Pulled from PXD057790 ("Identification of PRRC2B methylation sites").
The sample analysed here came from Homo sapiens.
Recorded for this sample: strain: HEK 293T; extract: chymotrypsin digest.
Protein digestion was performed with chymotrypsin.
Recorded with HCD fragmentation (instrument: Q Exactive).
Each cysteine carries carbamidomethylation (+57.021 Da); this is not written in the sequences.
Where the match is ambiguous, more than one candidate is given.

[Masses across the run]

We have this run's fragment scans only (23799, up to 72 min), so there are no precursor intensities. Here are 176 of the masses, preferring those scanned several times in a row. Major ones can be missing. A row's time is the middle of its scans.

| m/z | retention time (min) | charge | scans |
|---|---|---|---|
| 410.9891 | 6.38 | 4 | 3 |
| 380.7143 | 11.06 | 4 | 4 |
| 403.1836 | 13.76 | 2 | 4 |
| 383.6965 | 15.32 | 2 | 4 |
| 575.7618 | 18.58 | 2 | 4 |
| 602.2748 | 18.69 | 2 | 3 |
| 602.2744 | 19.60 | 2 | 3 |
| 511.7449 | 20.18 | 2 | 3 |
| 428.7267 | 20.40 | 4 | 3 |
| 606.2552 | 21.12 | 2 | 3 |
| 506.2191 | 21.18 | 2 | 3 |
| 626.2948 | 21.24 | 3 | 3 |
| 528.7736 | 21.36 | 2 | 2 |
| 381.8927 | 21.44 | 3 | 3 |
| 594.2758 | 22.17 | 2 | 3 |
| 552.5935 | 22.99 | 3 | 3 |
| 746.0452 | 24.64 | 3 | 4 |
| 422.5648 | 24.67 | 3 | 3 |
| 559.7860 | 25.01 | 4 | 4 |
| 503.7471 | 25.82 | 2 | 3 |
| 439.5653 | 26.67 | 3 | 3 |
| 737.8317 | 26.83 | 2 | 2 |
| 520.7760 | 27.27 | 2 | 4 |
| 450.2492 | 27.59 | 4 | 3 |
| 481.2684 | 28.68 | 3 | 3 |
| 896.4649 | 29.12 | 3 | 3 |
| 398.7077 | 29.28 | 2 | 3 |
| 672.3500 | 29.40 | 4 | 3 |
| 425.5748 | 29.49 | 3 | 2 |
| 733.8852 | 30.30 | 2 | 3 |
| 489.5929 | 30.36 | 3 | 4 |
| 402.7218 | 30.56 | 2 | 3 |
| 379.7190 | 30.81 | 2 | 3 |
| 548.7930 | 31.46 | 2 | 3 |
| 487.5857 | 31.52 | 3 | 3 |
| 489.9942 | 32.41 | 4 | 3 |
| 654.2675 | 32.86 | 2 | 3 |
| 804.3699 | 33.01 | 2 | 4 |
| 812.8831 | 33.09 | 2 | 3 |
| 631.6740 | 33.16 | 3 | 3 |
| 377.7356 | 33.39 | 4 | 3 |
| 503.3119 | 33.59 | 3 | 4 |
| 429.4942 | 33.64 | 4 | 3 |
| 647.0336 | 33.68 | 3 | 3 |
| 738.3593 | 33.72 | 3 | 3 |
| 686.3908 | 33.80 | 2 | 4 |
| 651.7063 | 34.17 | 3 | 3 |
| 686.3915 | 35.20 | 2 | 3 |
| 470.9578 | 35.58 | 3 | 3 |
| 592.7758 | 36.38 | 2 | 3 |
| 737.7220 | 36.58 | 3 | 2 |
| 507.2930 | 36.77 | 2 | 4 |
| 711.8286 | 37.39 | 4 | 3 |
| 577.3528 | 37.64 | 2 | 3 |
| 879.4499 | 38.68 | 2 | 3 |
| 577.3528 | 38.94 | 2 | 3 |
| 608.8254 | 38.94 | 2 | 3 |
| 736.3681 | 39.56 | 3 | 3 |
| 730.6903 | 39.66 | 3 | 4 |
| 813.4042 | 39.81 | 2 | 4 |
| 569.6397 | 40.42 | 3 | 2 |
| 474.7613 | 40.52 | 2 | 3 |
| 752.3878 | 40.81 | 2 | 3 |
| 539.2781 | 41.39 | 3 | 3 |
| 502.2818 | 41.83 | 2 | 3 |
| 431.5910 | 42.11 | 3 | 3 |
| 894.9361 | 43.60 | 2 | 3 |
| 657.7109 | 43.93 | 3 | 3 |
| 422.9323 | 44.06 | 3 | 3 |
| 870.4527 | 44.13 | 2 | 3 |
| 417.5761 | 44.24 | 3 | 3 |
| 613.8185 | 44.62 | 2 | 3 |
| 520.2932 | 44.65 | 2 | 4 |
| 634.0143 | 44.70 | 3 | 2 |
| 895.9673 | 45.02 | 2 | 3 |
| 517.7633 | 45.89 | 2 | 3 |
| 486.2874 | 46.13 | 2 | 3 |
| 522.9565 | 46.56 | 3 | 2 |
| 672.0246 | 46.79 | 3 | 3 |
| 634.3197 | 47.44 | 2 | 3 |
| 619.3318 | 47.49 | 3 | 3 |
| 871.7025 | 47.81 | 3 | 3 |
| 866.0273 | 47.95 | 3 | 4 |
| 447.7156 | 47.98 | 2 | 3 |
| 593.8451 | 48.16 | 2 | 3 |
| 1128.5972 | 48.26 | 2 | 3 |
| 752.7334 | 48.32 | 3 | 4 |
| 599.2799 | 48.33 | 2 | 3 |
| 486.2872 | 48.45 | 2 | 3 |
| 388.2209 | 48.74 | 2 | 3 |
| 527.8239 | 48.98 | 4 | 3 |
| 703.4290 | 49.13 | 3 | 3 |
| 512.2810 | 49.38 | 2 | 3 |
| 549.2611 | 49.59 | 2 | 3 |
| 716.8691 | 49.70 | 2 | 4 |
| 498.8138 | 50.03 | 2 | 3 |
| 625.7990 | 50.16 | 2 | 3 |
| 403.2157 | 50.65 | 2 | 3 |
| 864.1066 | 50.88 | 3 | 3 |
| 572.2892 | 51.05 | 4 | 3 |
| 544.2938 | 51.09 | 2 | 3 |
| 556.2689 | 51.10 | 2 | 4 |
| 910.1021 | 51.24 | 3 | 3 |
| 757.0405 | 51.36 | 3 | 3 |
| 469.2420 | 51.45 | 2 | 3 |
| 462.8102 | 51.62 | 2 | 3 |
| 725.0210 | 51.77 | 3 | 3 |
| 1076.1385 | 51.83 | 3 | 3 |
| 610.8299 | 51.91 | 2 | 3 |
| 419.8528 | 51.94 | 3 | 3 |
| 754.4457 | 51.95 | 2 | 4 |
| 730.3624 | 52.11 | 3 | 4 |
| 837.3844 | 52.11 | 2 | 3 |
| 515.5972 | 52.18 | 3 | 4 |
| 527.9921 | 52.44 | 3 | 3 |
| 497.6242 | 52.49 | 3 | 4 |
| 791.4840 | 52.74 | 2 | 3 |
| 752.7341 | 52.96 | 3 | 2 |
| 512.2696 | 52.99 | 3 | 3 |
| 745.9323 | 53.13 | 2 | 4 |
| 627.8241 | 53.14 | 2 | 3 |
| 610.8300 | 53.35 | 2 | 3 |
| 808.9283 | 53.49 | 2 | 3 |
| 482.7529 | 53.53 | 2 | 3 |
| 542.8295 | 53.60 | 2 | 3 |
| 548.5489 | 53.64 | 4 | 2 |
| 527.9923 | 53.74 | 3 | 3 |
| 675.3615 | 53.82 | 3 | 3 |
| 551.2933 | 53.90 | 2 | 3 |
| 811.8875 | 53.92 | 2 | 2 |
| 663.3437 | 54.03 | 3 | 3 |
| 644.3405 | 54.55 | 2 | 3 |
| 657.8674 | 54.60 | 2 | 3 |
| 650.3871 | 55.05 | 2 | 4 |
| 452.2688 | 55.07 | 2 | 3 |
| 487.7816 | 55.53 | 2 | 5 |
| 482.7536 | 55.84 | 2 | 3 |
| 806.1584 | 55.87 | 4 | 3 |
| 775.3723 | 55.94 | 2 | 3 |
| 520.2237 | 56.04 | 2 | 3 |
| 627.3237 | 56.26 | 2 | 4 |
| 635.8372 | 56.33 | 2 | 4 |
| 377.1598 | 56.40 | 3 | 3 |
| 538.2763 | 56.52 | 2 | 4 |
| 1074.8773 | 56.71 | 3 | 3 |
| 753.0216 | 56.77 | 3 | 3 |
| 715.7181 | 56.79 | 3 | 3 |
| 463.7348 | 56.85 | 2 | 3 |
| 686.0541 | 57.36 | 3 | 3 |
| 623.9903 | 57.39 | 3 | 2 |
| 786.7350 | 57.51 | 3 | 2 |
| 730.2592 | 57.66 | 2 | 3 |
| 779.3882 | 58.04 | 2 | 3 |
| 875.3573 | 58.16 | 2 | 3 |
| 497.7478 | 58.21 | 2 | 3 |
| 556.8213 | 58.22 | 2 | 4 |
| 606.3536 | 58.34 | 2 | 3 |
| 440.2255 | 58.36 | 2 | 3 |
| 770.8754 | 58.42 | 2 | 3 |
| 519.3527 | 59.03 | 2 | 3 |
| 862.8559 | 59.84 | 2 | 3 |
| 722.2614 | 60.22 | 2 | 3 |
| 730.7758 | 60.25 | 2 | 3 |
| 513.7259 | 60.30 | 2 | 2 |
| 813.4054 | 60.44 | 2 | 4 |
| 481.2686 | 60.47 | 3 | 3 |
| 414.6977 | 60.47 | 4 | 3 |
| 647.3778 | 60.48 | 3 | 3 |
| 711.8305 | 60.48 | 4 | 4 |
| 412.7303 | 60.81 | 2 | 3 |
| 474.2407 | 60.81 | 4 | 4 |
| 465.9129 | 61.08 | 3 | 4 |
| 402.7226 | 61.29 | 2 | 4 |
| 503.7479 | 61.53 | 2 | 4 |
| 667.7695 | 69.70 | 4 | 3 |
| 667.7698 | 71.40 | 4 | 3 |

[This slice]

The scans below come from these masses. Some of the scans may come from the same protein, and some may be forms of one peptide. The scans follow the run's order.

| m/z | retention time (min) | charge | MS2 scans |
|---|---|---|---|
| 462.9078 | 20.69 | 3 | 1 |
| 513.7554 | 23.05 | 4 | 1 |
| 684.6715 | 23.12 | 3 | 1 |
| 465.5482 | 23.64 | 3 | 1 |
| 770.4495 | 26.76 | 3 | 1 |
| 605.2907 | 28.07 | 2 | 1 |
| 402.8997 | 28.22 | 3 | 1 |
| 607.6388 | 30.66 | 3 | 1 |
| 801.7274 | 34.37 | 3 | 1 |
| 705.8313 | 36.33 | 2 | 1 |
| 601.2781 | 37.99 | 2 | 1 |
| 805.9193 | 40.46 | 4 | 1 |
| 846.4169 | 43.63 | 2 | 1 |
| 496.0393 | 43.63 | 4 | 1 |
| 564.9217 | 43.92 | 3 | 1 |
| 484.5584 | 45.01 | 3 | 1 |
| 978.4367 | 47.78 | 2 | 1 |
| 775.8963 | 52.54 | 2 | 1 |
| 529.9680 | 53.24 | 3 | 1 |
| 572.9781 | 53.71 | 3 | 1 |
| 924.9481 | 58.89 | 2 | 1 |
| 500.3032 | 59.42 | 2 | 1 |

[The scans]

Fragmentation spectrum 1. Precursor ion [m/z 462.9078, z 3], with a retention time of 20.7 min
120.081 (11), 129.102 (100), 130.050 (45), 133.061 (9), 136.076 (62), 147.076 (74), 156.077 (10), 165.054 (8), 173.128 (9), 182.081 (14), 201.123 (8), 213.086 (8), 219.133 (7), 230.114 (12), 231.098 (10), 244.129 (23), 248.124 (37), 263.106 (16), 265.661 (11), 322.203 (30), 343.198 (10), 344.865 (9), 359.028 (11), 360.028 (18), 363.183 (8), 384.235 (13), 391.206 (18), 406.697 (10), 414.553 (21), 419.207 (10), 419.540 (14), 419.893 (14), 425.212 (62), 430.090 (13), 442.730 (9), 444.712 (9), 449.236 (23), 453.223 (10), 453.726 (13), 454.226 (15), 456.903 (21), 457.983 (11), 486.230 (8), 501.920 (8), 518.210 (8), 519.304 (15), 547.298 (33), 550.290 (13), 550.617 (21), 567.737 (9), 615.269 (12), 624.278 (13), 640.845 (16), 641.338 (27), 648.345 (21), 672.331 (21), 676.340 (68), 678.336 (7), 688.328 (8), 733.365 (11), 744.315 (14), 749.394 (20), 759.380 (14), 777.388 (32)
Marked peaks:
y5++	322.203
y10+++	419.893
b4+	486.230
b5+ +E	615.269
b6+ +E	744.315
y7-NH3++	442.730
precursor-H2O+++	456.903
Best candidate: EREAEEARRQL
Estimated confidence: 50%
Lower-ranked matches: KDGQTGTPVAIATQ (10%)
From: Rho guanine nucleotide exchange factor 2 (ARHGEF2, Q92974), if the peptide is right

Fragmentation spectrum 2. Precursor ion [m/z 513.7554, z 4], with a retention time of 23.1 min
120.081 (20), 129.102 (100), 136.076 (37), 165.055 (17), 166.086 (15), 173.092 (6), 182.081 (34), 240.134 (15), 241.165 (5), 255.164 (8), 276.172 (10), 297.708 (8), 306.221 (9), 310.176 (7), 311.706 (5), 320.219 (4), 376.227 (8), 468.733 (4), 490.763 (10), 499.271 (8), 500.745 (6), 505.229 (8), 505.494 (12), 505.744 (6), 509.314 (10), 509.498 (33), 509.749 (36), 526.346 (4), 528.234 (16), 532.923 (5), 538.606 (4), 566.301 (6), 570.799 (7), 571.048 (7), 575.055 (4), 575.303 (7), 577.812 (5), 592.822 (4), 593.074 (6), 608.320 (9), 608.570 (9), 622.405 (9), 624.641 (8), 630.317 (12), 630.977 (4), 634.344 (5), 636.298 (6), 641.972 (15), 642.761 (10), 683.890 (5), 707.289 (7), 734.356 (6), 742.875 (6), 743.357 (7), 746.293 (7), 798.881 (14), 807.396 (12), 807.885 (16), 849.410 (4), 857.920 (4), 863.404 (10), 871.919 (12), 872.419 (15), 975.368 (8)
Marked peaks:
y1+ +Y	182.081
y2+ +K	310.176
y8++	528.234
y11++ +END	707.289
y16+++	641.972
b5+	526.346
b6++ +L	320.219
b9++ +END	499.271
b13++	742.875
b14++ +E	807.396
b14+++	538.606
b15++ +E	871.919
b5-NH3+	509.314
b5-NH3++	255.164
b6-NH3+	622.405
b6-NH3++	311.706
b7-NH3++	376.227
b9-NH3++	490.763
b13-NH3++	734.356
b14-NH3++	798.881
b15-NH3++	863.404
precursor-NH3++++	509.498
Imm-Y	136.076
precursor-NH3++++ M+1	509.749
b15++ M+1	872.419
Best candidate: KARVALENDDRSEEEKY
Estimated confidence: 99%
From: Ataxin-2 (ATXN2, Q99700)

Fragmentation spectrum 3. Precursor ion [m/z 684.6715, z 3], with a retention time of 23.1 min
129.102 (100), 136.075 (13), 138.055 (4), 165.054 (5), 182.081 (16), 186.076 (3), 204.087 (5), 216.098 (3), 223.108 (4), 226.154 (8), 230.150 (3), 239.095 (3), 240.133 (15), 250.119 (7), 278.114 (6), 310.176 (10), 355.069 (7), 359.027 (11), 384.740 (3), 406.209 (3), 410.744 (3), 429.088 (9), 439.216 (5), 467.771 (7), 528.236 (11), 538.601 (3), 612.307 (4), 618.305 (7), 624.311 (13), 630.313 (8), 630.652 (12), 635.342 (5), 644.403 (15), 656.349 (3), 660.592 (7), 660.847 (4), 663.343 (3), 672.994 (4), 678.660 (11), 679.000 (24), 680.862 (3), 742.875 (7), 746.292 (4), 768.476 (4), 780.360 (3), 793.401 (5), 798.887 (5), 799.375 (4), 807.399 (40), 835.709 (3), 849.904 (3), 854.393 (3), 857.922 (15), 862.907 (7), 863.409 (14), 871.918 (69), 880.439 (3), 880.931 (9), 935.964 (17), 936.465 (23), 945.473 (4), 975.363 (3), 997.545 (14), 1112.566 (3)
The same neutral mass as scan 2, at another charge and at about the same time. Recurring here: that scan's b13++, b14++, b15++, y1+, y2+ and y8++.
Marked peaks:
y1+ +Y	182.081
y2+ +K	310.176
y3+ +E	439.216
y8++	528.236
b7+	768.476
b7++	384.740
b9+ +ND	997.545
b10+ +D	1112.566
b13++ +RSE	742.875
b14++ +E	807.399
b15++ +E	871.918
b16++ +K	935.964
b14-NH3++	798.887
b15-H2O++	862.907
b15-NH3++	863.409
precursor-H2O+++	678.660
precursor-NH3+++	679.000
Imm-Y	136.075
b16++ M+1	936.465
Best candidate: KARVALENDDRSEEEKY
Estimated confidence: 90%
From: Ataxin-2 (ATXN2, Q99700)

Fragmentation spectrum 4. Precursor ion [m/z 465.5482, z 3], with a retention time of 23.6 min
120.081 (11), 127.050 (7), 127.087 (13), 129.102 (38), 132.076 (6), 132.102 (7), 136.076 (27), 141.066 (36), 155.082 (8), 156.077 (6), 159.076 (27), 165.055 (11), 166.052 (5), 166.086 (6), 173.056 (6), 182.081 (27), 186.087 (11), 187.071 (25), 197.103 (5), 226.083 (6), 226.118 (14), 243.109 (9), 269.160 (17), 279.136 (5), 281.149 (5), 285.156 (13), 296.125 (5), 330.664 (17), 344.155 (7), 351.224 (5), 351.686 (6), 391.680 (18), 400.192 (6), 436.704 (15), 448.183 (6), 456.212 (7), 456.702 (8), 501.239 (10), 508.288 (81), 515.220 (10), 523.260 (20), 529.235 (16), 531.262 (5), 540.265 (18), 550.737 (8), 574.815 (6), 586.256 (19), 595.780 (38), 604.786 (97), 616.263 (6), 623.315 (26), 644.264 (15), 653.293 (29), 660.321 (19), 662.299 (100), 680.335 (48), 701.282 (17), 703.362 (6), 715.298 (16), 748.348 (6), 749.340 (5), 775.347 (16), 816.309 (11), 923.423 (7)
Marked peaks:
y1+ +Y	182.081
y4+ +GRI	508.288
y5+ +D	623.315
y6+ +G	680.335
y9+ +GGE	923.423
y10++ +R	540.265
y11++ +E	604.786
y12++ +D	662.299
b2+ +AD	187.071
b5+ +ERG	529.235
b6+ +G	586.256
b7+ +E	715.298
b11++	550.737
y10-H2O++	531.262
y11-H2O++	595.780
y12-H2O++	653.293
a2+	159.076
a5+	501.239
GD internal	173.056
ERGG internal	400.192
Imm-Y	136.076
Best candidate: ADERGGEGDGRIY
Estimated confidence: 99%
From: Serine/arginine-rich splicing factor 9 (SRSF9, Q13242)

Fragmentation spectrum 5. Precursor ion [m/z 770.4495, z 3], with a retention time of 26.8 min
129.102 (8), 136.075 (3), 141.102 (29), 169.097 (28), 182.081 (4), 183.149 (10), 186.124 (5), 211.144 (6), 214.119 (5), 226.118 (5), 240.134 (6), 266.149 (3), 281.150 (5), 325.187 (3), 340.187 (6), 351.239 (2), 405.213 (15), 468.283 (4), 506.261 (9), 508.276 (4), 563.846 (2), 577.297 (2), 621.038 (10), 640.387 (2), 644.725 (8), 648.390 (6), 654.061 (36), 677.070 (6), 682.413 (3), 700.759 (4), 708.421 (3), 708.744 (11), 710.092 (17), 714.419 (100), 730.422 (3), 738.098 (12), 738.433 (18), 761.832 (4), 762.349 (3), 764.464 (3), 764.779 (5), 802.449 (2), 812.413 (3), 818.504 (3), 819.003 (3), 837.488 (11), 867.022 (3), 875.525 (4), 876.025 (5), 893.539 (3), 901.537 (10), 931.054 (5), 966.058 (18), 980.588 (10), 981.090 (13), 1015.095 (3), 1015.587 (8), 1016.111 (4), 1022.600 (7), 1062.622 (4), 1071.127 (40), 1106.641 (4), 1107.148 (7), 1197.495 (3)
Marked peaks:
y1+ +Y	182.081
y2+ +V	281.150
y4+ +PQ	506.261
y5+ +A	577.297
y7+ +PK	802.449
y13++	730.422
y15++ +TI	837.488
y16++ +K	901.537
y17++ +E	966.058
y18++ +I	1022.600
y19++ +P	1071.127
y19+++	714.419
y20++ +A	1106.641
y20+++	738.098
b2+ +PA	169.097
b3+ +P	266.149
b5+ +IE	508.276
b16++	867.022
b19++ +APQ	1015.095
y19-NH3++	1062.622
b17-H2O++	893.539
a2+	141.102
precursor-NH3+++	764.779
PQV internal	325.187
PIE internal	340.187
PIEK internal	468.283
PIEKTI internal	682.413
Imm-Y	136.075
y20+++ M+1	738.433
y20++ M+1	1107.148
Best candidate: PAPIEKTISKTKGRPKAPQVY
Estimated confidence: 99%

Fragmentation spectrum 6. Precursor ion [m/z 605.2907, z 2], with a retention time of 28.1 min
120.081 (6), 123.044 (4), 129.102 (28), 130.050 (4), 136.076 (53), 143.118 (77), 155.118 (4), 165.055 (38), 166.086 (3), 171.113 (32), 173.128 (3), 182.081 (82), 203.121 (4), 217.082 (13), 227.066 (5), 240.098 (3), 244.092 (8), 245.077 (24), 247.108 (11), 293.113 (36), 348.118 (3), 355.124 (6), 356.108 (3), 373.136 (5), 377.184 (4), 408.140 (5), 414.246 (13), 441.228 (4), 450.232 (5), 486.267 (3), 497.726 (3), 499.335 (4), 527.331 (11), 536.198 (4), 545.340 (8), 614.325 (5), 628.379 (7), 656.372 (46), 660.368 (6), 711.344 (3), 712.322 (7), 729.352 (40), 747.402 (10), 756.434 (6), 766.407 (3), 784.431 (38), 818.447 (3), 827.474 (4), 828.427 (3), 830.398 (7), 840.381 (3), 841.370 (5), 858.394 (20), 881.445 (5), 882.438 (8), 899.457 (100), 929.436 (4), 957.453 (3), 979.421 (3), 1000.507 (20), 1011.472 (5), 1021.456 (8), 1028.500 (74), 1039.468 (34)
Marked peaks:
y1+ +Y	182.081
y8+	1039.468
b2+ +AV	171.113
b4+ +SR	414.246
b5+ +L	527.331
b6+ +E	656.372
b7+ +Q	784.431
b8+ +D	899.457
b8++	450.232
b9+ +E	1028.500
y2-H2O+	293.113
y3-H2O+	408.140
y4-H2O+	536.198
y8-H2O+	1021.456
b8-H2O+	881.445
b8-NH3+	882.438
b8-H2O++	441.228
b9-NH3+	1011.472
a2+	143.118
a5+	499.335
a6+	628.379
a7+	756.434
a9+	1000.507
DE-CO internal	217.082
DE-H2O internal	227.066
QD internal	244.092
DE internal	245.077
EQD-H2O internal	355.124
EQD internal	373.136
SRLE internal	486.267
Imm-Y	136.076
Best candidate: AVSRLEQDEY
Estimated confidence: 99%
From: Trifunctional enzyme subunit beta, mitochondrial (HADHB, P55084)

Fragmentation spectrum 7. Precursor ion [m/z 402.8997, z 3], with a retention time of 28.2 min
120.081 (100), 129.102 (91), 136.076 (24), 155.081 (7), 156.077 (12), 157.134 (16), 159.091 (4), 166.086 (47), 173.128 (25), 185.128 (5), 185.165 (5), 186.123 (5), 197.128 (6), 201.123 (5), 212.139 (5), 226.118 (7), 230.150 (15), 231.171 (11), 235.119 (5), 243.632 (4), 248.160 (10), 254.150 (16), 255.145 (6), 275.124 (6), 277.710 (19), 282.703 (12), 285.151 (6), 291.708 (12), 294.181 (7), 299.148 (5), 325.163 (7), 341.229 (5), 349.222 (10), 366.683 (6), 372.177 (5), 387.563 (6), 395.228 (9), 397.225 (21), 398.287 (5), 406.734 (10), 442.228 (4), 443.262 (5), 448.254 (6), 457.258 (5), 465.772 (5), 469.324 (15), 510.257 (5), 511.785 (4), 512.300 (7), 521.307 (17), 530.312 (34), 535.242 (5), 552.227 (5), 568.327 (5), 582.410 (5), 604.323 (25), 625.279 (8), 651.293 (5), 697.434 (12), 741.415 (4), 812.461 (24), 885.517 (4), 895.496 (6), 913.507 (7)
Marked peaks:
y1+ +F	166.086
y2+ +K	294.181
y3+ +T	395.228
y4+ +D	510.257
y5+ +D	625.279
y8++ +RKL	511.785
y9++ +L	568.327
b2+ +AL	185.128
b3+ +R	341.229
b4+ +K	469.324
b5+ +L	582.410
b5++	291.708
b6+ +D	697.434
b6++	349.222
b7+ +D	812.461
b7++	406.734
b8+ +T	913.507
b8++	457.258
b9++ +K	521.307
b5-H2O++	282.703
b8-H2O+	895.496
b8-H2O++	448.254
b9-H2O++	512.300
a2+	157.134
a8+	885.517
precursor-NH3+++	397.225
TK-H2O internal	212.139
TK internal	230.150
LRK internal	398.287
Imm-F	120.081
Best candidate: ALRKLDDTKF
Estimated confidence: 99%
From: Serine/arginine-rich splicing factor 9 (SRSF9, Q13242)

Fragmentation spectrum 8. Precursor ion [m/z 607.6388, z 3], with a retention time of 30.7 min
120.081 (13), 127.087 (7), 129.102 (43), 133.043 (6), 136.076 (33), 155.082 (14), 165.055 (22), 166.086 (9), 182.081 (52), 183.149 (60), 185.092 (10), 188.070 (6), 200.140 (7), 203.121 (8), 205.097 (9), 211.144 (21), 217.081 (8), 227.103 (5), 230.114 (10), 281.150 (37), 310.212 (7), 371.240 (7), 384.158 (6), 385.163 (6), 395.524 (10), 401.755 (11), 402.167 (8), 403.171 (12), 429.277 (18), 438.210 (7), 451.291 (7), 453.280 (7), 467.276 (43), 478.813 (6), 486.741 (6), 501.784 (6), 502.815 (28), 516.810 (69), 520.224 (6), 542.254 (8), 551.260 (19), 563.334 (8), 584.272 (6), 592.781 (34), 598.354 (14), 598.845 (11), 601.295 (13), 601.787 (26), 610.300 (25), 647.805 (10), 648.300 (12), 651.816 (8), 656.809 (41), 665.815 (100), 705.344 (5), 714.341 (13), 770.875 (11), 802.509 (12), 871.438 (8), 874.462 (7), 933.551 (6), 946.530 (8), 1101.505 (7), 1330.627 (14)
Marked peaks:
y1+ +Y	182.081
y2+ +V	281.150
b8++	486.741
b9++ +E	551.260
b10++ +T	601.787
b11+ +Q	1330.627
b11++	665.815
b12++ +P	714.341
b9-H2O++	542.254
b10-H2O++	592.781
b11-H2O++	656.809
b12-H2O++	705.344
PIV internal	310.212
Imm-Y	136.076
Best candidate: RKEEEQATETQPIVY
Estimated confidence: 98%
From: Clathrin heavy chain 1 (CLTC, Q00610)

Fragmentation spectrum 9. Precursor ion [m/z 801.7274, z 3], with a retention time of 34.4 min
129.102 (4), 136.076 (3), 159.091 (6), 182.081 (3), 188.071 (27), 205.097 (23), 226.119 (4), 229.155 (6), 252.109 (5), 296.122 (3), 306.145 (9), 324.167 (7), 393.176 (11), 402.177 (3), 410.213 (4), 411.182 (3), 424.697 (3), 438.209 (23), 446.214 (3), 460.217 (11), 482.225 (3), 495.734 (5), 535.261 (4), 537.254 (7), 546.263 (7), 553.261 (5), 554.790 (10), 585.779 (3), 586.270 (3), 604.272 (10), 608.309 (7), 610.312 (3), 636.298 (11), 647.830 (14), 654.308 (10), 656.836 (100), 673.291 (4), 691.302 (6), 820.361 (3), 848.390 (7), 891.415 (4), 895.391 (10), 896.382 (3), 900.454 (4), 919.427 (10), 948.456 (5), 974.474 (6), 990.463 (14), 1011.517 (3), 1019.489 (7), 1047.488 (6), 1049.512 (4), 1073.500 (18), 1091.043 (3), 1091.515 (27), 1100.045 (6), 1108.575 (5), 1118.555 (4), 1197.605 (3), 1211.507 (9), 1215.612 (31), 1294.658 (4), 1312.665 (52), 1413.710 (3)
Marked peaks:
y1+ +W	205.097
y2+ +T	306.145
y6+	604.272
y7+ +S	691.302
y9+ +RT	948.456
y10+ +A	1019.489
y11+ +V	1118.555
y12+ +P	1215.612
y12++	608.309
y13+ +P	1312.665
y13++	656.836
y14+ +T	1413.710
b3+ +VSH	324.167
b4+ +N	438.209
b5+ +P	535.261
b8+ +PSE	848.390
b8++	424.697
b9+ +A	919.427
b9++	460.217
b10+ +A	990.463
b10++	495.734
b11+ +T	1091.515
b11++	546.263
b18++	900.454
b22++	1049.512
b23++ +T	1100.045
y4-H2O+	402.177
y7-H2O+	673.291
y12-H2O+	1197.605
y13-H2O+	1294.658
y13-H2O++	647.830
y20-H2O++	974.474
b11-H2O+	1073.500
b11-H2O++	537.254
b12-H2O++	585.779
b23-H2O++	1091.043
a4+	410.213
HN internal	252.109
HNPP internal	446.214
PPSEA internal	482.225
PPSEAA internal	553.261
Imm-W	159.091
Best candidate: VSHNPPSEAATPPVARTSPSGGTW
Estimated confidence: 99%
From: Ataxin-2 (ATXN2, Q99700)

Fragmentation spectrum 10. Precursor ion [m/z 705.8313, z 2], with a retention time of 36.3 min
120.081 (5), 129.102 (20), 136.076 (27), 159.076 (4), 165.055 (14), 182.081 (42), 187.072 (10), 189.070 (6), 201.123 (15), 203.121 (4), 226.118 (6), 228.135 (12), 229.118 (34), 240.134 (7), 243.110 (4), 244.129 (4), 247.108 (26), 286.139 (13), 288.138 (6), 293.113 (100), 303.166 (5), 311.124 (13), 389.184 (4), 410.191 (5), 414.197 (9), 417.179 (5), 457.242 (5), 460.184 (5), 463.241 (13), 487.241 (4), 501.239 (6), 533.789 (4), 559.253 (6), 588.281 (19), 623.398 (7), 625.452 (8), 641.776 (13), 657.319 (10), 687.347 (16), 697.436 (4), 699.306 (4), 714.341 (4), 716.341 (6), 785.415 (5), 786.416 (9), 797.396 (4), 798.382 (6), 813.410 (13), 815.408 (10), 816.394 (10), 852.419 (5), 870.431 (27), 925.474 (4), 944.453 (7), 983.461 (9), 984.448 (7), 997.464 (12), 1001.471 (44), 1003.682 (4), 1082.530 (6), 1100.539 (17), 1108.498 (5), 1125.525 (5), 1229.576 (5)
Marked peaks:
y1+ +Y	182.081
y2+ +E	311.124
y3+ +V	410.191
y9+	997.464
y10+ +Q	1125.525
b2+ +AD	187.072
b3+ +V	286.139
b4+ +Q	414.197
b6+ +KD	657.319
b7+ +G	714.341
b8+ +V	813.410
b9+ +G	870.431
b10+ +M	1001.471
b10++	501.239
b11+ +V	1100.539
b12+ +E	1229.576
y2-H2O+	293.113
y10-NH3+	1108.498
b9-H2O+	852.419
b10-H2O+	983.461
b10-NH3+	984.448
b11-H2O+	1082.530
a2+	159.076
a8+	785.415
GM internal	189.070
VE-CO internal	201.123
VQ internal	228.135
VE internal	229.118
KD internal	244.129
VGM internal	288.138
GMVE internal	417.179
Imm-Y	136.076
Best candidate: ADVQKDGVGMVEY
Estimated confidence: 99%
From: Serine/arginine-rich splicing factor 9 (SRSF9, Q13242)

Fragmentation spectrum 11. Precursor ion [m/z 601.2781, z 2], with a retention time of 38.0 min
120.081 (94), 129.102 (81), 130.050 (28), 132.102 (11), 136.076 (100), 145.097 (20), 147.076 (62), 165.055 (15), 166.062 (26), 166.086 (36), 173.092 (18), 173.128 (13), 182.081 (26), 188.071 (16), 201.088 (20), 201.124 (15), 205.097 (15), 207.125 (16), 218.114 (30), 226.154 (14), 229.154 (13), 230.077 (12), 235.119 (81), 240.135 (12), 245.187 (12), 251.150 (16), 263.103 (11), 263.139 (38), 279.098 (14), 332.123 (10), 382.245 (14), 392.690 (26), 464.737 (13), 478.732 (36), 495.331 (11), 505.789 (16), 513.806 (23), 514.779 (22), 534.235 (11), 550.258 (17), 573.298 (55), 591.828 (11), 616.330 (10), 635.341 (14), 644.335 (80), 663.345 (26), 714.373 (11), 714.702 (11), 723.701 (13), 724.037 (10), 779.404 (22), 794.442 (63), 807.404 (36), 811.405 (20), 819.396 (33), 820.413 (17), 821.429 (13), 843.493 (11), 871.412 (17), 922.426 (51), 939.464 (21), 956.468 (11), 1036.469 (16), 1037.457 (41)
Marked peaks:
y1+ +F	166.086
b5+	573.298
b6+ +A	644.335
b7+ +Y	807.404
b8+ +D	922.426
b9+ +N	1036.469
y2-NH3+	263.103
a7+	779.404
Imm-F	120.081
Imm-Y	136.076
Best candidate: RTSIDAYDNF
Estimated confidence: 99%
From: Clathrin heavy chain 1 (CLTC, Q00610)
Likely co-fragmented peptide: TAPHPSDIHLL, 2+, precursor 600.82. Ions: y1+ 132.102, b2+ 173.092, y2+ 245.187, y3+ 382.245, y4+ 495.331, y7+ 794.442, b8+ 819.396

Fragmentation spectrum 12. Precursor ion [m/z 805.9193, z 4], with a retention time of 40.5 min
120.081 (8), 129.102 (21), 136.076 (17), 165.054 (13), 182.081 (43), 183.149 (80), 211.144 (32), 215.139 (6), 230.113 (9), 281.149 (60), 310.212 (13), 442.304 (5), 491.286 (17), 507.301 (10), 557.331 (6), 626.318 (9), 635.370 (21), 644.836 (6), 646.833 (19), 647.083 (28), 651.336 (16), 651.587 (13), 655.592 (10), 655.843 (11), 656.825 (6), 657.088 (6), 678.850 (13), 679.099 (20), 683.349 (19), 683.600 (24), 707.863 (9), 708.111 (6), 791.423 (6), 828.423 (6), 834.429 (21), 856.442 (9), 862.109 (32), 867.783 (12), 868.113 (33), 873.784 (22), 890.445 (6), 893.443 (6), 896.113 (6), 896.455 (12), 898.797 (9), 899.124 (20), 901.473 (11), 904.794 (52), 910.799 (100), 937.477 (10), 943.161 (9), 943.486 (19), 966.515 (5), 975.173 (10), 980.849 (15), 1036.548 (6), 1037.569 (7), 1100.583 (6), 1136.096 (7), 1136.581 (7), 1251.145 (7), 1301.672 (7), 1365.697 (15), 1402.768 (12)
Relative to scan 8, the neutral mass is about 1399.75 Da heavier. The peaks in common include scan 8's y1+ and y2+. Shifted by that mass, divided by the ion's charge: scan 8's b9++ to 1251.145 (b22++ here), b10++ to 1301.672 (b23++ here), b11++ to 1365.697 (b24++ here).
Marked peaks:
y1+ +Y	182.081
y2+ +V	281.149
y4+ +PI	491.286
b2+ +LT	215.139
b4+ +KV	442.304
b5+ +D	557.331
b18++	1036.548
b19++ +Q	1100.583
b20++ +A	1136.096
b21+++ +T	791.423
b22++ +E	1251.145
b22+++	834.429
b23++ +T	1301.672
b23+++	868.113
b24++ +Q	1365.697
b24+++	910.799
b25+++ +P	943.161
b26+++ +I	980.849
PIV internal	310.212
Imm-Y	136.076
Best candidate: LTKVDKLDASESLRKEEEQATETQPIVY
Estimated confidence: 90%
From: Clathrin heavy chain 1 (CLTC, Q00610)

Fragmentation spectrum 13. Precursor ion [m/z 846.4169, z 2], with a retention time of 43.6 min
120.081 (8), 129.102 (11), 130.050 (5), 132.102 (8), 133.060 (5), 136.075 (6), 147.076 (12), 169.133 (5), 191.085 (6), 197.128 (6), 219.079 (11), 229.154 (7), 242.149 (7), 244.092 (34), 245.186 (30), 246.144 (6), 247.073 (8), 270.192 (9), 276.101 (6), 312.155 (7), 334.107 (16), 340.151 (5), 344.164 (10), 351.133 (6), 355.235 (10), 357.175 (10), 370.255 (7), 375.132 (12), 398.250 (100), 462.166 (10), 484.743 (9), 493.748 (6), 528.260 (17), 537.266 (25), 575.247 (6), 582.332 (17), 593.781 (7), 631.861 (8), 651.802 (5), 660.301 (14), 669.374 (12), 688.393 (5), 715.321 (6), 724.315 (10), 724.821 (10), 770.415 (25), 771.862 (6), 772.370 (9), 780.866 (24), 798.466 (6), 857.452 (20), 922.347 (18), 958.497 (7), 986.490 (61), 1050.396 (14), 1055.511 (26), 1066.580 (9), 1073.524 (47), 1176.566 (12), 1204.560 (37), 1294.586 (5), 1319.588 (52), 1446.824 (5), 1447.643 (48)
Marked peaks:
y1+ +L	132.102
y2+ +L	245.186
y12+	1294.586
b2+ +RL	270.192
b3+ +Q	398.250
b5+ +PS	582.332
b6+ +S	669.374
b7+ +T	770.415
b8+ +S	857.452
b9+ +E	986.490
b9++	493.748
b10+ +S	1073.524
b10++	537.266
b11+ +M	1204.560
b12+ +D	1319.588
b12++	660.301
b13+ +Q	1447.643
b14++ +L	780.866
y3-H2O+	355.235
b9-H2O++	484.743
b10-H2O+	1055.511
b10-H2O++	528.260
b11-H2O++	593.781
b13-H2O++	715.321
b14-H2O++	771.862
a3+	370.255
a9+	958.497
a11+	1176.566
SM-CO internal	191.085
SM internal	219.079
LQ internal	242.149
DQ internal	244.092
MD internal	247.073
SMD internal	334.107
DQL internal	357.175
MDQ internal	375.132
SMDQ internal	462.166
b14-H2O++ M+1	772.370
Best candidate: RLQPSSTSESMDQLL
Estimated confidence: 99%
From: Ataxin-2 (ATXN2, Q99700)

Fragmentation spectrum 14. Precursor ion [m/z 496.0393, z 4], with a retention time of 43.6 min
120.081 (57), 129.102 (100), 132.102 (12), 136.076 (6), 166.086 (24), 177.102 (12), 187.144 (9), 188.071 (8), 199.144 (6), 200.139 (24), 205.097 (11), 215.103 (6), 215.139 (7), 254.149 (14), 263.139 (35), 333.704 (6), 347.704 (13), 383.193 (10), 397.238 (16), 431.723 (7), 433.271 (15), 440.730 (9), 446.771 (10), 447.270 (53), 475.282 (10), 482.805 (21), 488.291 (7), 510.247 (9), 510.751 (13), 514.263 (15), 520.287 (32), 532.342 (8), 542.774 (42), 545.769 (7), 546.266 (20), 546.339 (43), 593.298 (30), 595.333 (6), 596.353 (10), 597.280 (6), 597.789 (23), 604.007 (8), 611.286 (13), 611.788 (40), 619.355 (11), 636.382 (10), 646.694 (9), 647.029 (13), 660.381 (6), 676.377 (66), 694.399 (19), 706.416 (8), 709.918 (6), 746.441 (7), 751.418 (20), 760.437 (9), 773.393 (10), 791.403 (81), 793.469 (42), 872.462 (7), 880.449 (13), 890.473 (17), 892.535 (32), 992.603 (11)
Marked peaks:
y1+ +F	166.086
y2+ +P	263.139
y4+ +RT	520.287
y5+ +V	619.355
y6+ +G	676.377
y7+ +D	791.403
y8+ +V	890.473
b2+ +AK	200.139
b8++	447.270
b9+ +V	992.603
b10++ +V	546.339
y7-H2O+	773.393
y8-H2O+	872.462
b5-NH3++	254.149
b9-NH3++	488.291
VV internal	199.144
VD internal	215.103
PNIRN internal	595.333
PNIRNV internal	694.399
Imm-F	120.081
Best candidate: AKPNIRNVVVVDGVRTPF
Estimated confidence: 99%
From: Trifunctional enzyme subunit beta, mitochondrial (HADHB, P55084)

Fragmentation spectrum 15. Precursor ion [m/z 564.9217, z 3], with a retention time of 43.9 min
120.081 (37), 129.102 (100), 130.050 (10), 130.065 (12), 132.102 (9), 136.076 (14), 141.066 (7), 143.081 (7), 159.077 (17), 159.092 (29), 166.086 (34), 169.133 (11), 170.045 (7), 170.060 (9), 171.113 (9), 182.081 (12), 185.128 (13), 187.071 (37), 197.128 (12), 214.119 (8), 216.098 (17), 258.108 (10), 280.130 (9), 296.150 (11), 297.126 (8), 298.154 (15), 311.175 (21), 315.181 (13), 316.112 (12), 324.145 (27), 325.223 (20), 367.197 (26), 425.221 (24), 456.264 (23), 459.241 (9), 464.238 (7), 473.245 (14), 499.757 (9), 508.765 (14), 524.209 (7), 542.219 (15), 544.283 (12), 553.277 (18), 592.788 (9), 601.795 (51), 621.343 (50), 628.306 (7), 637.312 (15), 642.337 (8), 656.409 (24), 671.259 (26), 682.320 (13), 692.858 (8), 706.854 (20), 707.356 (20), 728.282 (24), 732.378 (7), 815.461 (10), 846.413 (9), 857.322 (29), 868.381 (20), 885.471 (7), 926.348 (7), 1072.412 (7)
Marked peaks:
y1+ +F	166.086
y2+ +M	297.126
y3+ +K	425.221
y5+ +PV	621.343
y5++	311.175
b2+ +HW	324.145
b4+ +SM	542.219
b5+ +E	671.259
b6+ +G	728.282
b7+ +E	857.322
b9+ +SQ	1072.412
y6-NH3+	732.378
b4-H2O+	524.209
b8-H2O+	926.348
a2+	296.150
EGE internal	316.112
PVK internal	325.223
PVKM internal	456.264
Imm-F	120.081
Imm-W	159.092
Best candidate: HWSMEGESQPVKMF
Estimated confidence: 99%
From: Clathrin heavy chain 1 (CLTC, Q00610)
Likely co-fragmented peptide: EKRMATEVAADALGEEWKGY, 4+, precursor 564.28. Ions: y1+ 182.081, y3+ 367.197, y4+ 553.277, y5+ 682.320, b7+ 846.413, y7+ 868.381

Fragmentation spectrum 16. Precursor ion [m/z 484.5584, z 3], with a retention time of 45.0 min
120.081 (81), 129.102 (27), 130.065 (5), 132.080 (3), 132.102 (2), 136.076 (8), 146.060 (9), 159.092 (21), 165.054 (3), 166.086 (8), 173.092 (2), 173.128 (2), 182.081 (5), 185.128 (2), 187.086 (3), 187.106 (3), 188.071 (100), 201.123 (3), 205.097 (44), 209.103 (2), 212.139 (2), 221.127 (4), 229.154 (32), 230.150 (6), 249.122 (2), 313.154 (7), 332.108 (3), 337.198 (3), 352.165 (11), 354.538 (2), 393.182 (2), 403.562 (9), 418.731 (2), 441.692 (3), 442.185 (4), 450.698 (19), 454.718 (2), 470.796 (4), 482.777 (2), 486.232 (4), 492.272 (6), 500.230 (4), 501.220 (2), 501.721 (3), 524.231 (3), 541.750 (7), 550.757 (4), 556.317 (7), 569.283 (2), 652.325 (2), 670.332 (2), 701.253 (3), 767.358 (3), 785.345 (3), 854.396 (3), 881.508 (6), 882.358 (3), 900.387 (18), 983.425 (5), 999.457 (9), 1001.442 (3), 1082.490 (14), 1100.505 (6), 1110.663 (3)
Marked peaks:
y1+ +W	205.097
y2+ +F	352.165
b3+ +KAH	337.198
b5+ +TM	569.283
b6+ +T	670.332
b7++ +D	393.182
b8+ +D	900.387
b8++	450.698
b9+ +V	999.457
b9++	500.230
b10+ +T	1100.505
b10++	550.757
y1-H2O+	187.086
b6-H2O+	652.325
b7-H2O+	767.358
b8-H2O++	441.692
b8-NH3++	442.185
b10-H2O+	1082.490
b10-H2O++	541.750
VT-CO internal	173.128
VT internal	201.123
AH internal	209.103
TF-CO internal	221.127
TF internal	249.122
TDD internal	332.108
Imm-F	120.081
Imm-W	159.092
Best candidate: KAHTMTDDVTFW
Estimated confidence: 99%
From: Clathrin heavy chain 1 (CLTC, Q00610)

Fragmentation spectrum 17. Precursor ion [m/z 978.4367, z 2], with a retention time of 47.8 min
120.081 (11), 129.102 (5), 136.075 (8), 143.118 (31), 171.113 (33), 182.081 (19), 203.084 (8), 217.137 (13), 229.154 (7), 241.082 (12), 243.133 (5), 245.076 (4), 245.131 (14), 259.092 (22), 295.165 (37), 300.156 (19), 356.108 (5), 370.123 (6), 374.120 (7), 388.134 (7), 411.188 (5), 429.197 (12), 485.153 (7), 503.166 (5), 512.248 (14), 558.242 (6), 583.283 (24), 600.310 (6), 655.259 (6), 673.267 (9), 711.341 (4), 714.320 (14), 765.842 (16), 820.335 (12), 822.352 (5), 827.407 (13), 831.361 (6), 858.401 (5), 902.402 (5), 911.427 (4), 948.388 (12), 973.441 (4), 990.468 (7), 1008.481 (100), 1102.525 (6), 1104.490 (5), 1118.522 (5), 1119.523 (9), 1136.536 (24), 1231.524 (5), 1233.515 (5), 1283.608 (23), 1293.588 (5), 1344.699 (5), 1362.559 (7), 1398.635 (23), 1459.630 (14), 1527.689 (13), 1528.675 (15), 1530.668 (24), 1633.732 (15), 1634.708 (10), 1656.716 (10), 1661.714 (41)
Marked peaks:
y1+ +Y	182.081
y2+ +L	295.165
y7+	911.427
y8+ +P	1008.481
y9+ +Q	1136.536
y10+ +F	1283.608
y11+ +D	1398.635
y12+ +E	1527.689
y13+ +E	1656.716
b2+ +GL	171.113
b3+ +E	300.156
b4+ +E	429.197
b5+ +E	558.242
b6+ +D	673.267
b7+ +F	820.335
b8+ +Q	948.388
b12+	1459.630
b13+ +A	1530.668
b13++	765.842
b14+ +M	1661.714
b14++	831.361
y8-H2O+	990.468
y9-H2O+	1118.522
y9-NH3+	1119.523
b4-H2O+	411.188
b6-H2O+	655.259
b14-H2O++	822.352
a2+	143.118
AM internal	203.084
ML-CO internal	217.137
EE-H2O internal	241.082
LE internal	243.133
ED internal	245.076
ML internal	245.131
EE internal	259.092
EED-H2O internal	356.108
EEE-H2O internal	370.123
EED internal	374.120
EEE internal	388.134
PREE internal	512.248
PREEA internal	583.283
PREEAM internal	714.320
Imm-F	120.081
Imm-Y	136.075
Best candidate: GLEEEDFQPREEAMLY
Estimated confidence: 99%
From: Endoplasmic reticulum protein SC65 (P3H4, Q92791)

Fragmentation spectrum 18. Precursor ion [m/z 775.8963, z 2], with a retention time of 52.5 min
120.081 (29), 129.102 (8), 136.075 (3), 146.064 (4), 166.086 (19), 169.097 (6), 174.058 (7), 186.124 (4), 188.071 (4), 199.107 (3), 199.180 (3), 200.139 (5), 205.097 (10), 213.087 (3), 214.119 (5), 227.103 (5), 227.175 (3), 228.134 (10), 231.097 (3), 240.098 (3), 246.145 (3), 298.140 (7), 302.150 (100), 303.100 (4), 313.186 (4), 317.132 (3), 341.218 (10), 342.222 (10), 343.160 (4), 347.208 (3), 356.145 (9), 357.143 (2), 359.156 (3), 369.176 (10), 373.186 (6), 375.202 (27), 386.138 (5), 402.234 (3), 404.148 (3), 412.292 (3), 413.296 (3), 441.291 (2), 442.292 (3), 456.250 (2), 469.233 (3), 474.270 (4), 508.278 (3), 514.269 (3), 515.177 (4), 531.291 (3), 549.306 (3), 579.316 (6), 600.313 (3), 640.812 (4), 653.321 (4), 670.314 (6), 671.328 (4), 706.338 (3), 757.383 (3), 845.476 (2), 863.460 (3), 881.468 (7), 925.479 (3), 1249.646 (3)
Marked peaks:
y1+ +W	205.097
y2+ +P	302.150
y3+ +A	373.186
y6+ +PAE	670.314
b4+	313.186
b7+ +QTE	671.328
b9+ +PL	881.468
b13+	1249.646
b7-H2O+	653.321
b9-H2O+	863.460
PAE internal	298.140
QTE internal	359.156
PAEA internal	369.176
PLPAE internal	508.278
PLPAEA internal	579.316
Best candidate: AALGQTEPLPAEAPW
Estimated confidence: 90%
From: Rho guanine nucleotide exchange factor 2 (ARHGEF2, Q92974)

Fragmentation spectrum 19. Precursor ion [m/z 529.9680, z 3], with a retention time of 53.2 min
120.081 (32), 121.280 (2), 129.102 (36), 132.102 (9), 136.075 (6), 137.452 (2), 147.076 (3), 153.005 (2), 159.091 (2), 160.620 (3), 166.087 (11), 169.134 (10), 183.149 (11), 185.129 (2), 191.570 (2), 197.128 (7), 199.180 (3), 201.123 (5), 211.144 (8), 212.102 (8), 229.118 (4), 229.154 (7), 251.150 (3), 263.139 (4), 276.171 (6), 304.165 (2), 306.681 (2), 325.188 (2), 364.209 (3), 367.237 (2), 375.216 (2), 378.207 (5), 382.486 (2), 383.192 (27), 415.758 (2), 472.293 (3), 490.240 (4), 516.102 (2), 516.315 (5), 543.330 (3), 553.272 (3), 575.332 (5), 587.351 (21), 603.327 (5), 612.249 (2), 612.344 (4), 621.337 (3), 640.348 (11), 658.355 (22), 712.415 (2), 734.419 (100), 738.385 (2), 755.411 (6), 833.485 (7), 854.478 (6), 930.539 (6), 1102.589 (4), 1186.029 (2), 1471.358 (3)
Marked peaks:
y1+ +L	132.102
y4+ +RDL	516.315
y5+ +A	587.351
y6+ +F	734.419
y7+ +V	833.485
y8+ +P	930.539
y10+ +GD	1102.589
b2+ +FK	276.171
b5+ +PIG	543.330
b6+ +D	658.355
b7+ +P	755.411
b7++	378.207
b8+ +V	854.478
b6-H2O+	640.348
b7-NH3+	738.385
PV-CO internal	169.134
PI-CO internal	183.149
PV internal	197.128
DL-CO internal	201.123
PI internal	211.144
DL internal	229.118
FAR internal	375.216
PIGD internal	383.192
FARD internal	490.240
Imm-F	120.081
Best candidate: FKPIGDPVFARDLL
Estimated confidence: 98%
From: Structural maintenance of chromosomes flexible hinge domain-containing protein 1 (SMCHD1, A6NHR9)

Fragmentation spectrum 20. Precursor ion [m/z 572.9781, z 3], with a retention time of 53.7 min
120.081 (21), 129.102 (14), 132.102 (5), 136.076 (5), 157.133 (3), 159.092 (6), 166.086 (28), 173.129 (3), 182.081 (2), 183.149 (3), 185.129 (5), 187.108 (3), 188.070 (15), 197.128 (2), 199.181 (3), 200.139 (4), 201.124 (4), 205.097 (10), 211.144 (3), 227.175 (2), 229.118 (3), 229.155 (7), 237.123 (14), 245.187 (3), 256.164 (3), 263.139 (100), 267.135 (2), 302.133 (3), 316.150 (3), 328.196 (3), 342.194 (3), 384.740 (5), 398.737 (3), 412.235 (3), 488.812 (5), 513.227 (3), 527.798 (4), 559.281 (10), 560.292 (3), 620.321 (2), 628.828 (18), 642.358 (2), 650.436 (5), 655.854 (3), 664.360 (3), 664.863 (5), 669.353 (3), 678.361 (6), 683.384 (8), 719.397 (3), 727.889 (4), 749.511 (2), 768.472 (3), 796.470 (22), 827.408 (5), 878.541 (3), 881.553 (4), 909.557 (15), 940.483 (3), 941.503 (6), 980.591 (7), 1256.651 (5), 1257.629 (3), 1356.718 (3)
Marked peaks:
y1+ +F	166.086
y2+ +P	263.139
b2+ +AK	200.139
b6+	642.358
b9+ +EGL	941.503
b10++ +L	527.798
b12+ +SD	1256.651
b12++	628.828
b13++ +V	678.361
b14++ +V	727.889
b13-H2O++	669.353
LS-CO internal	173.129
VP internal	197.128
LL-CO internal	199.181
LS internal	201.124
LL internal	227.175
SDV internal	302.133
LSD internal	316.150
KAQ internal	328.196
Imm-F	120.081
Best candidate: AKKAQDEGLLSDVVPF
Estimated confidence: 99%
From: Trifunctional enzyme subunit beta, mitochondrial (HADHB, P55084)

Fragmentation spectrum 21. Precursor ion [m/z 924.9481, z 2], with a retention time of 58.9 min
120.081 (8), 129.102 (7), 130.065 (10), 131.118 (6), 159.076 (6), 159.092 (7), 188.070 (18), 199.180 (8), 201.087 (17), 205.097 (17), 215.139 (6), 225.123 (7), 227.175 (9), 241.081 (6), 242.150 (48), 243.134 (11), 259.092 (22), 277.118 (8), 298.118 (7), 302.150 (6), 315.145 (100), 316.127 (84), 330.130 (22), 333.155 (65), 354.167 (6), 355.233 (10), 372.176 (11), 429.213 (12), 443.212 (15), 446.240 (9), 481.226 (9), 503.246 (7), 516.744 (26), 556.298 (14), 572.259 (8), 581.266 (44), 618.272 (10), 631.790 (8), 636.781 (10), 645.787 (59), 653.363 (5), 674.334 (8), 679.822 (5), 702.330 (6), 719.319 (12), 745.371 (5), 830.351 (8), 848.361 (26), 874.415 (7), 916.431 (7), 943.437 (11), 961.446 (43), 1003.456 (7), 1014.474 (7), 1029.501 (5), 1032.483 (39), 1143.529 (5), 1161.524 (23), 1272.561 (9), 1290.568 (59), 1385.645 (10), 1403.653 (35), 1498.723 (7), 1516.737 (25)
Marked peaks:
y1+ +W	205.097
y2+ +Q	333.155
y3+ +L	446.240
b2+ +AS	159.076
b5+ +ESK	503.246
b6+ +D	618.272
b7+ +T	719.319
b8+ +E	848.361
b9+ +L	961.446
b9++	481.226
b10+ +A	1032.483
b10++	516.744
b11+ +E	1161.524
b11++	581.266
b12+ +E	1290.568
b12++	645.787
b13+ +L	1403.653
b13++	702.330
b14+ +L	1516.737
y2-H2O+	315.145
y2-NH3+	316.127
y3-NH3+	429.213
b8-H2O+	830.351
b9-H2O+	943.437
b10-H2O+	1014.474
b11-H2O++	572.259
b12-H2O+	1272.561
b12-H2O++	636.781
b13-H2O+	1385.645
b14-H2O+	1498.723
precursor-NH3++	916.431
LL-CO internal	199.180
AE internal	201.087
EL-CO internal	215.139
EL-H2O internal	225.123
LL internal	227.175
EE-H2O internal	241.081
LQ internal	242.150
EL internal	243.134
EE internal	259.092
AEE internal	330.130
EEL-H2O internal	354.167
LLQ internal	355.233
EEL internal	372.176
ELAE internal	443.212
Imm-W	159.092
Best candidate: ASESKDTELAEELLQW
Estimated confidence: 99%
From: Clathrin heavy chain 1 (CLTC, Q00610)

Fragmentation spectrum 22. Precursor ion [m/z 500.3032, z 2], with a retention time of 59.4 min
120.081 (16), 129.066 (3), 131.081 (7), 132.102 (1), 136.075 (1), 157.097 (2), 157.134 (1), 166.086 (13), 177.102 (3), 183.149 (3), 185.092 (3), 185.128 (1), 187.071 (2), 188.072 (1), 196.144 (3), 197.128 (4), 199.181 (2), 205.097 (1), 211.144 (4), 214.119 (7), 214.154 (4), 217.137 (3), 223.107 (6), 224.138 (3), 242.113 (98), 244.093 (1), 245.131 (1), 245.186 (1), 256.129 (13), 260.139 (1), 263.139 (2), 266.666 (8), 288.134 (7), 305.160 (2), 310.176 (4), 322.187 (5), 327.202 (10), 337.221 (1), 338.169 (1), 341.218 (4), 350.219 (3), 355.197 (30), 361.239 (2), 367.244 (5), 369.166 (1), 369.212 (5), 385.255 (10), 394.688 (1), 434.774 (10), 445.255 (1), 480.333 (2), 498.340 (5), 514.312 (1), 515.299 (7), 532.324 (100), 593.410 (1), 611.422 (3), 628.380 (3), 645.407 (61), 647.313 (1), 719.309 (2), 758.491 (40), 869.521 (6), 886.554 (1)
Marked peaks:
y1+ +F	166.086
y2+ +R	322.187
y4+ +PI	532.324
y4++	266.666
y5+ +L	645.407
y6+ +I	758.491
y7+ +Q	886.554
b2+ +[Acetyl]-AQ	242.113
b3+ +I	355.197
y2-NH3+	305.160
y4-H2O+	514.312
y4-NH3+	515.299
y5-NH3+	628.380
y7-NH3+	869.521
b3-NH3+	338.169
a2+	214.119
a3+	327.202
LP-CO internal	183.149
LP internal	211.144
PIR internal	367.244
Imm-F	120.081
Best candidate: [Acetyl]-AQILPIRF
Estimated confidence: 99%
From: Clathrin heavy chain 1 (CLTC, Q00610)

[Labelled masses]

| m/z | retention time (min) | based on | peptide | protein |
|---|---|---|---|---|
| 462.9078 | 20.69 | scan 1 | EREAEEARRQL (only a guess) | ARHGEF2, if the peptide is right |
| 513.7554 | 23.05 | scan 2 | KARVALENDDRSEEEKY | ATXN2 |
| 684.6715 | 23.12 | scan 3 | KARVALENDDRSEEEKY | ATXN2 |
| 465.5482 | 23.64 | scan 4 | ADERGGEGDGRIY | SRSF9 |
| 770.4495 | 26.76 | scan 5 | PAPIEKTISKTKGRPKAPQVY | - |
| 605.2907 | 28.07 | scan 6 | AVSRLEQDEY | HADHB |
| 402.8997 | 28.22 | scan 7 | ALRKLDDTKF | SRSF9 |
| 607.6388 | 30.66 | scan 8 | RKEEEQATETQPIVY | CLTC |
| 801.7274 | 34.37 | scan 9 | VSHNPPSEAATPPVARTSPSGGTW | ATXN2 |
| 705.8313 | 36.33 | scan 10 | ADVQKDGVGMVEY | SRSF9 |
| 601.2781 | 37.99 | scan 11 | RTSIDAYDNF | CLTC |
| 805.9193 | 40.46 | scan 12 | LTKVDKLDASESLRKEEEQATETQPIVY | CLTC |
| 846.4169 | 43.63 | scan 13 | RLQPSSTSESMDQLL | ATXN2 |
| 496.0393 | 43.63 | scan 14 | AKPNIRNVVVVDGVRTPF | HADHB |
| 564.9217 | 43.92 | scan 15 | HWSMEGESQPVKMF | CLTC |
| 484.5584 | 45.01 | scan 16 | KAHTMTDDVTFW | CLTC |
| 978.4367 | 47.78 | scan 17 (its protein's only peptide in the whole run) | GLEEEDFQPREEAMLY | P3H4 (rests on one peptide) |
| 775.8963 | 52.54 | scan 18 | AALGQTEPLPAEAPW | ARHGEF2 |
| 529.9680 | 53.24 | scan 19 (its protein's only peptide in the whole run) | FKPIGDPVFARDLL | SMCHD1 (rests on one peptide) |
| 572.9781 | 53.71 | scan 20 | AKKAQDEGLLSDVVPF | HADHB |
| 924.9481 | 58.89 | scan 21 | ASESKDTELAEELLQW | CLTC |
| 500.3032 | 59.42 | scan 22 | [Acetyl]-AQILPIRF | CLTC |

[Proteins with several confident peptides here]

- Scans 2, 3, 9 and 13: 3 peptides of Ataxin-2 (ATXN2, Q99700). These scans cover residues 455-471, 650-673 and 805-819 of its 1313 residues.
- Scans 4, 7 and 10: 3 peptides of Serine/arginine-rich splicing factor 9 (SRSF9, Q13242). These scans cover residues 5-17, 140-152 and 161-170 of its 221 residues.
- Scans 6, 14 and 20: 3 peptides of Trifunctional enzyme subunit beta, mitochondrial (HADHB, P55084). These scans cover residues 47-64, 235-244 and 252-267 of its 474 residues.
- Scans 8, 11, 12, 15, 16, 21 and 22: 7 peptides of Clathrin heavy chain 1 (CLTC, Q00610). These scans cover residues 2-9, 100-111, 129-142, 1481-1490, 1541-1556 and 1607-1634 of its 1675 residues.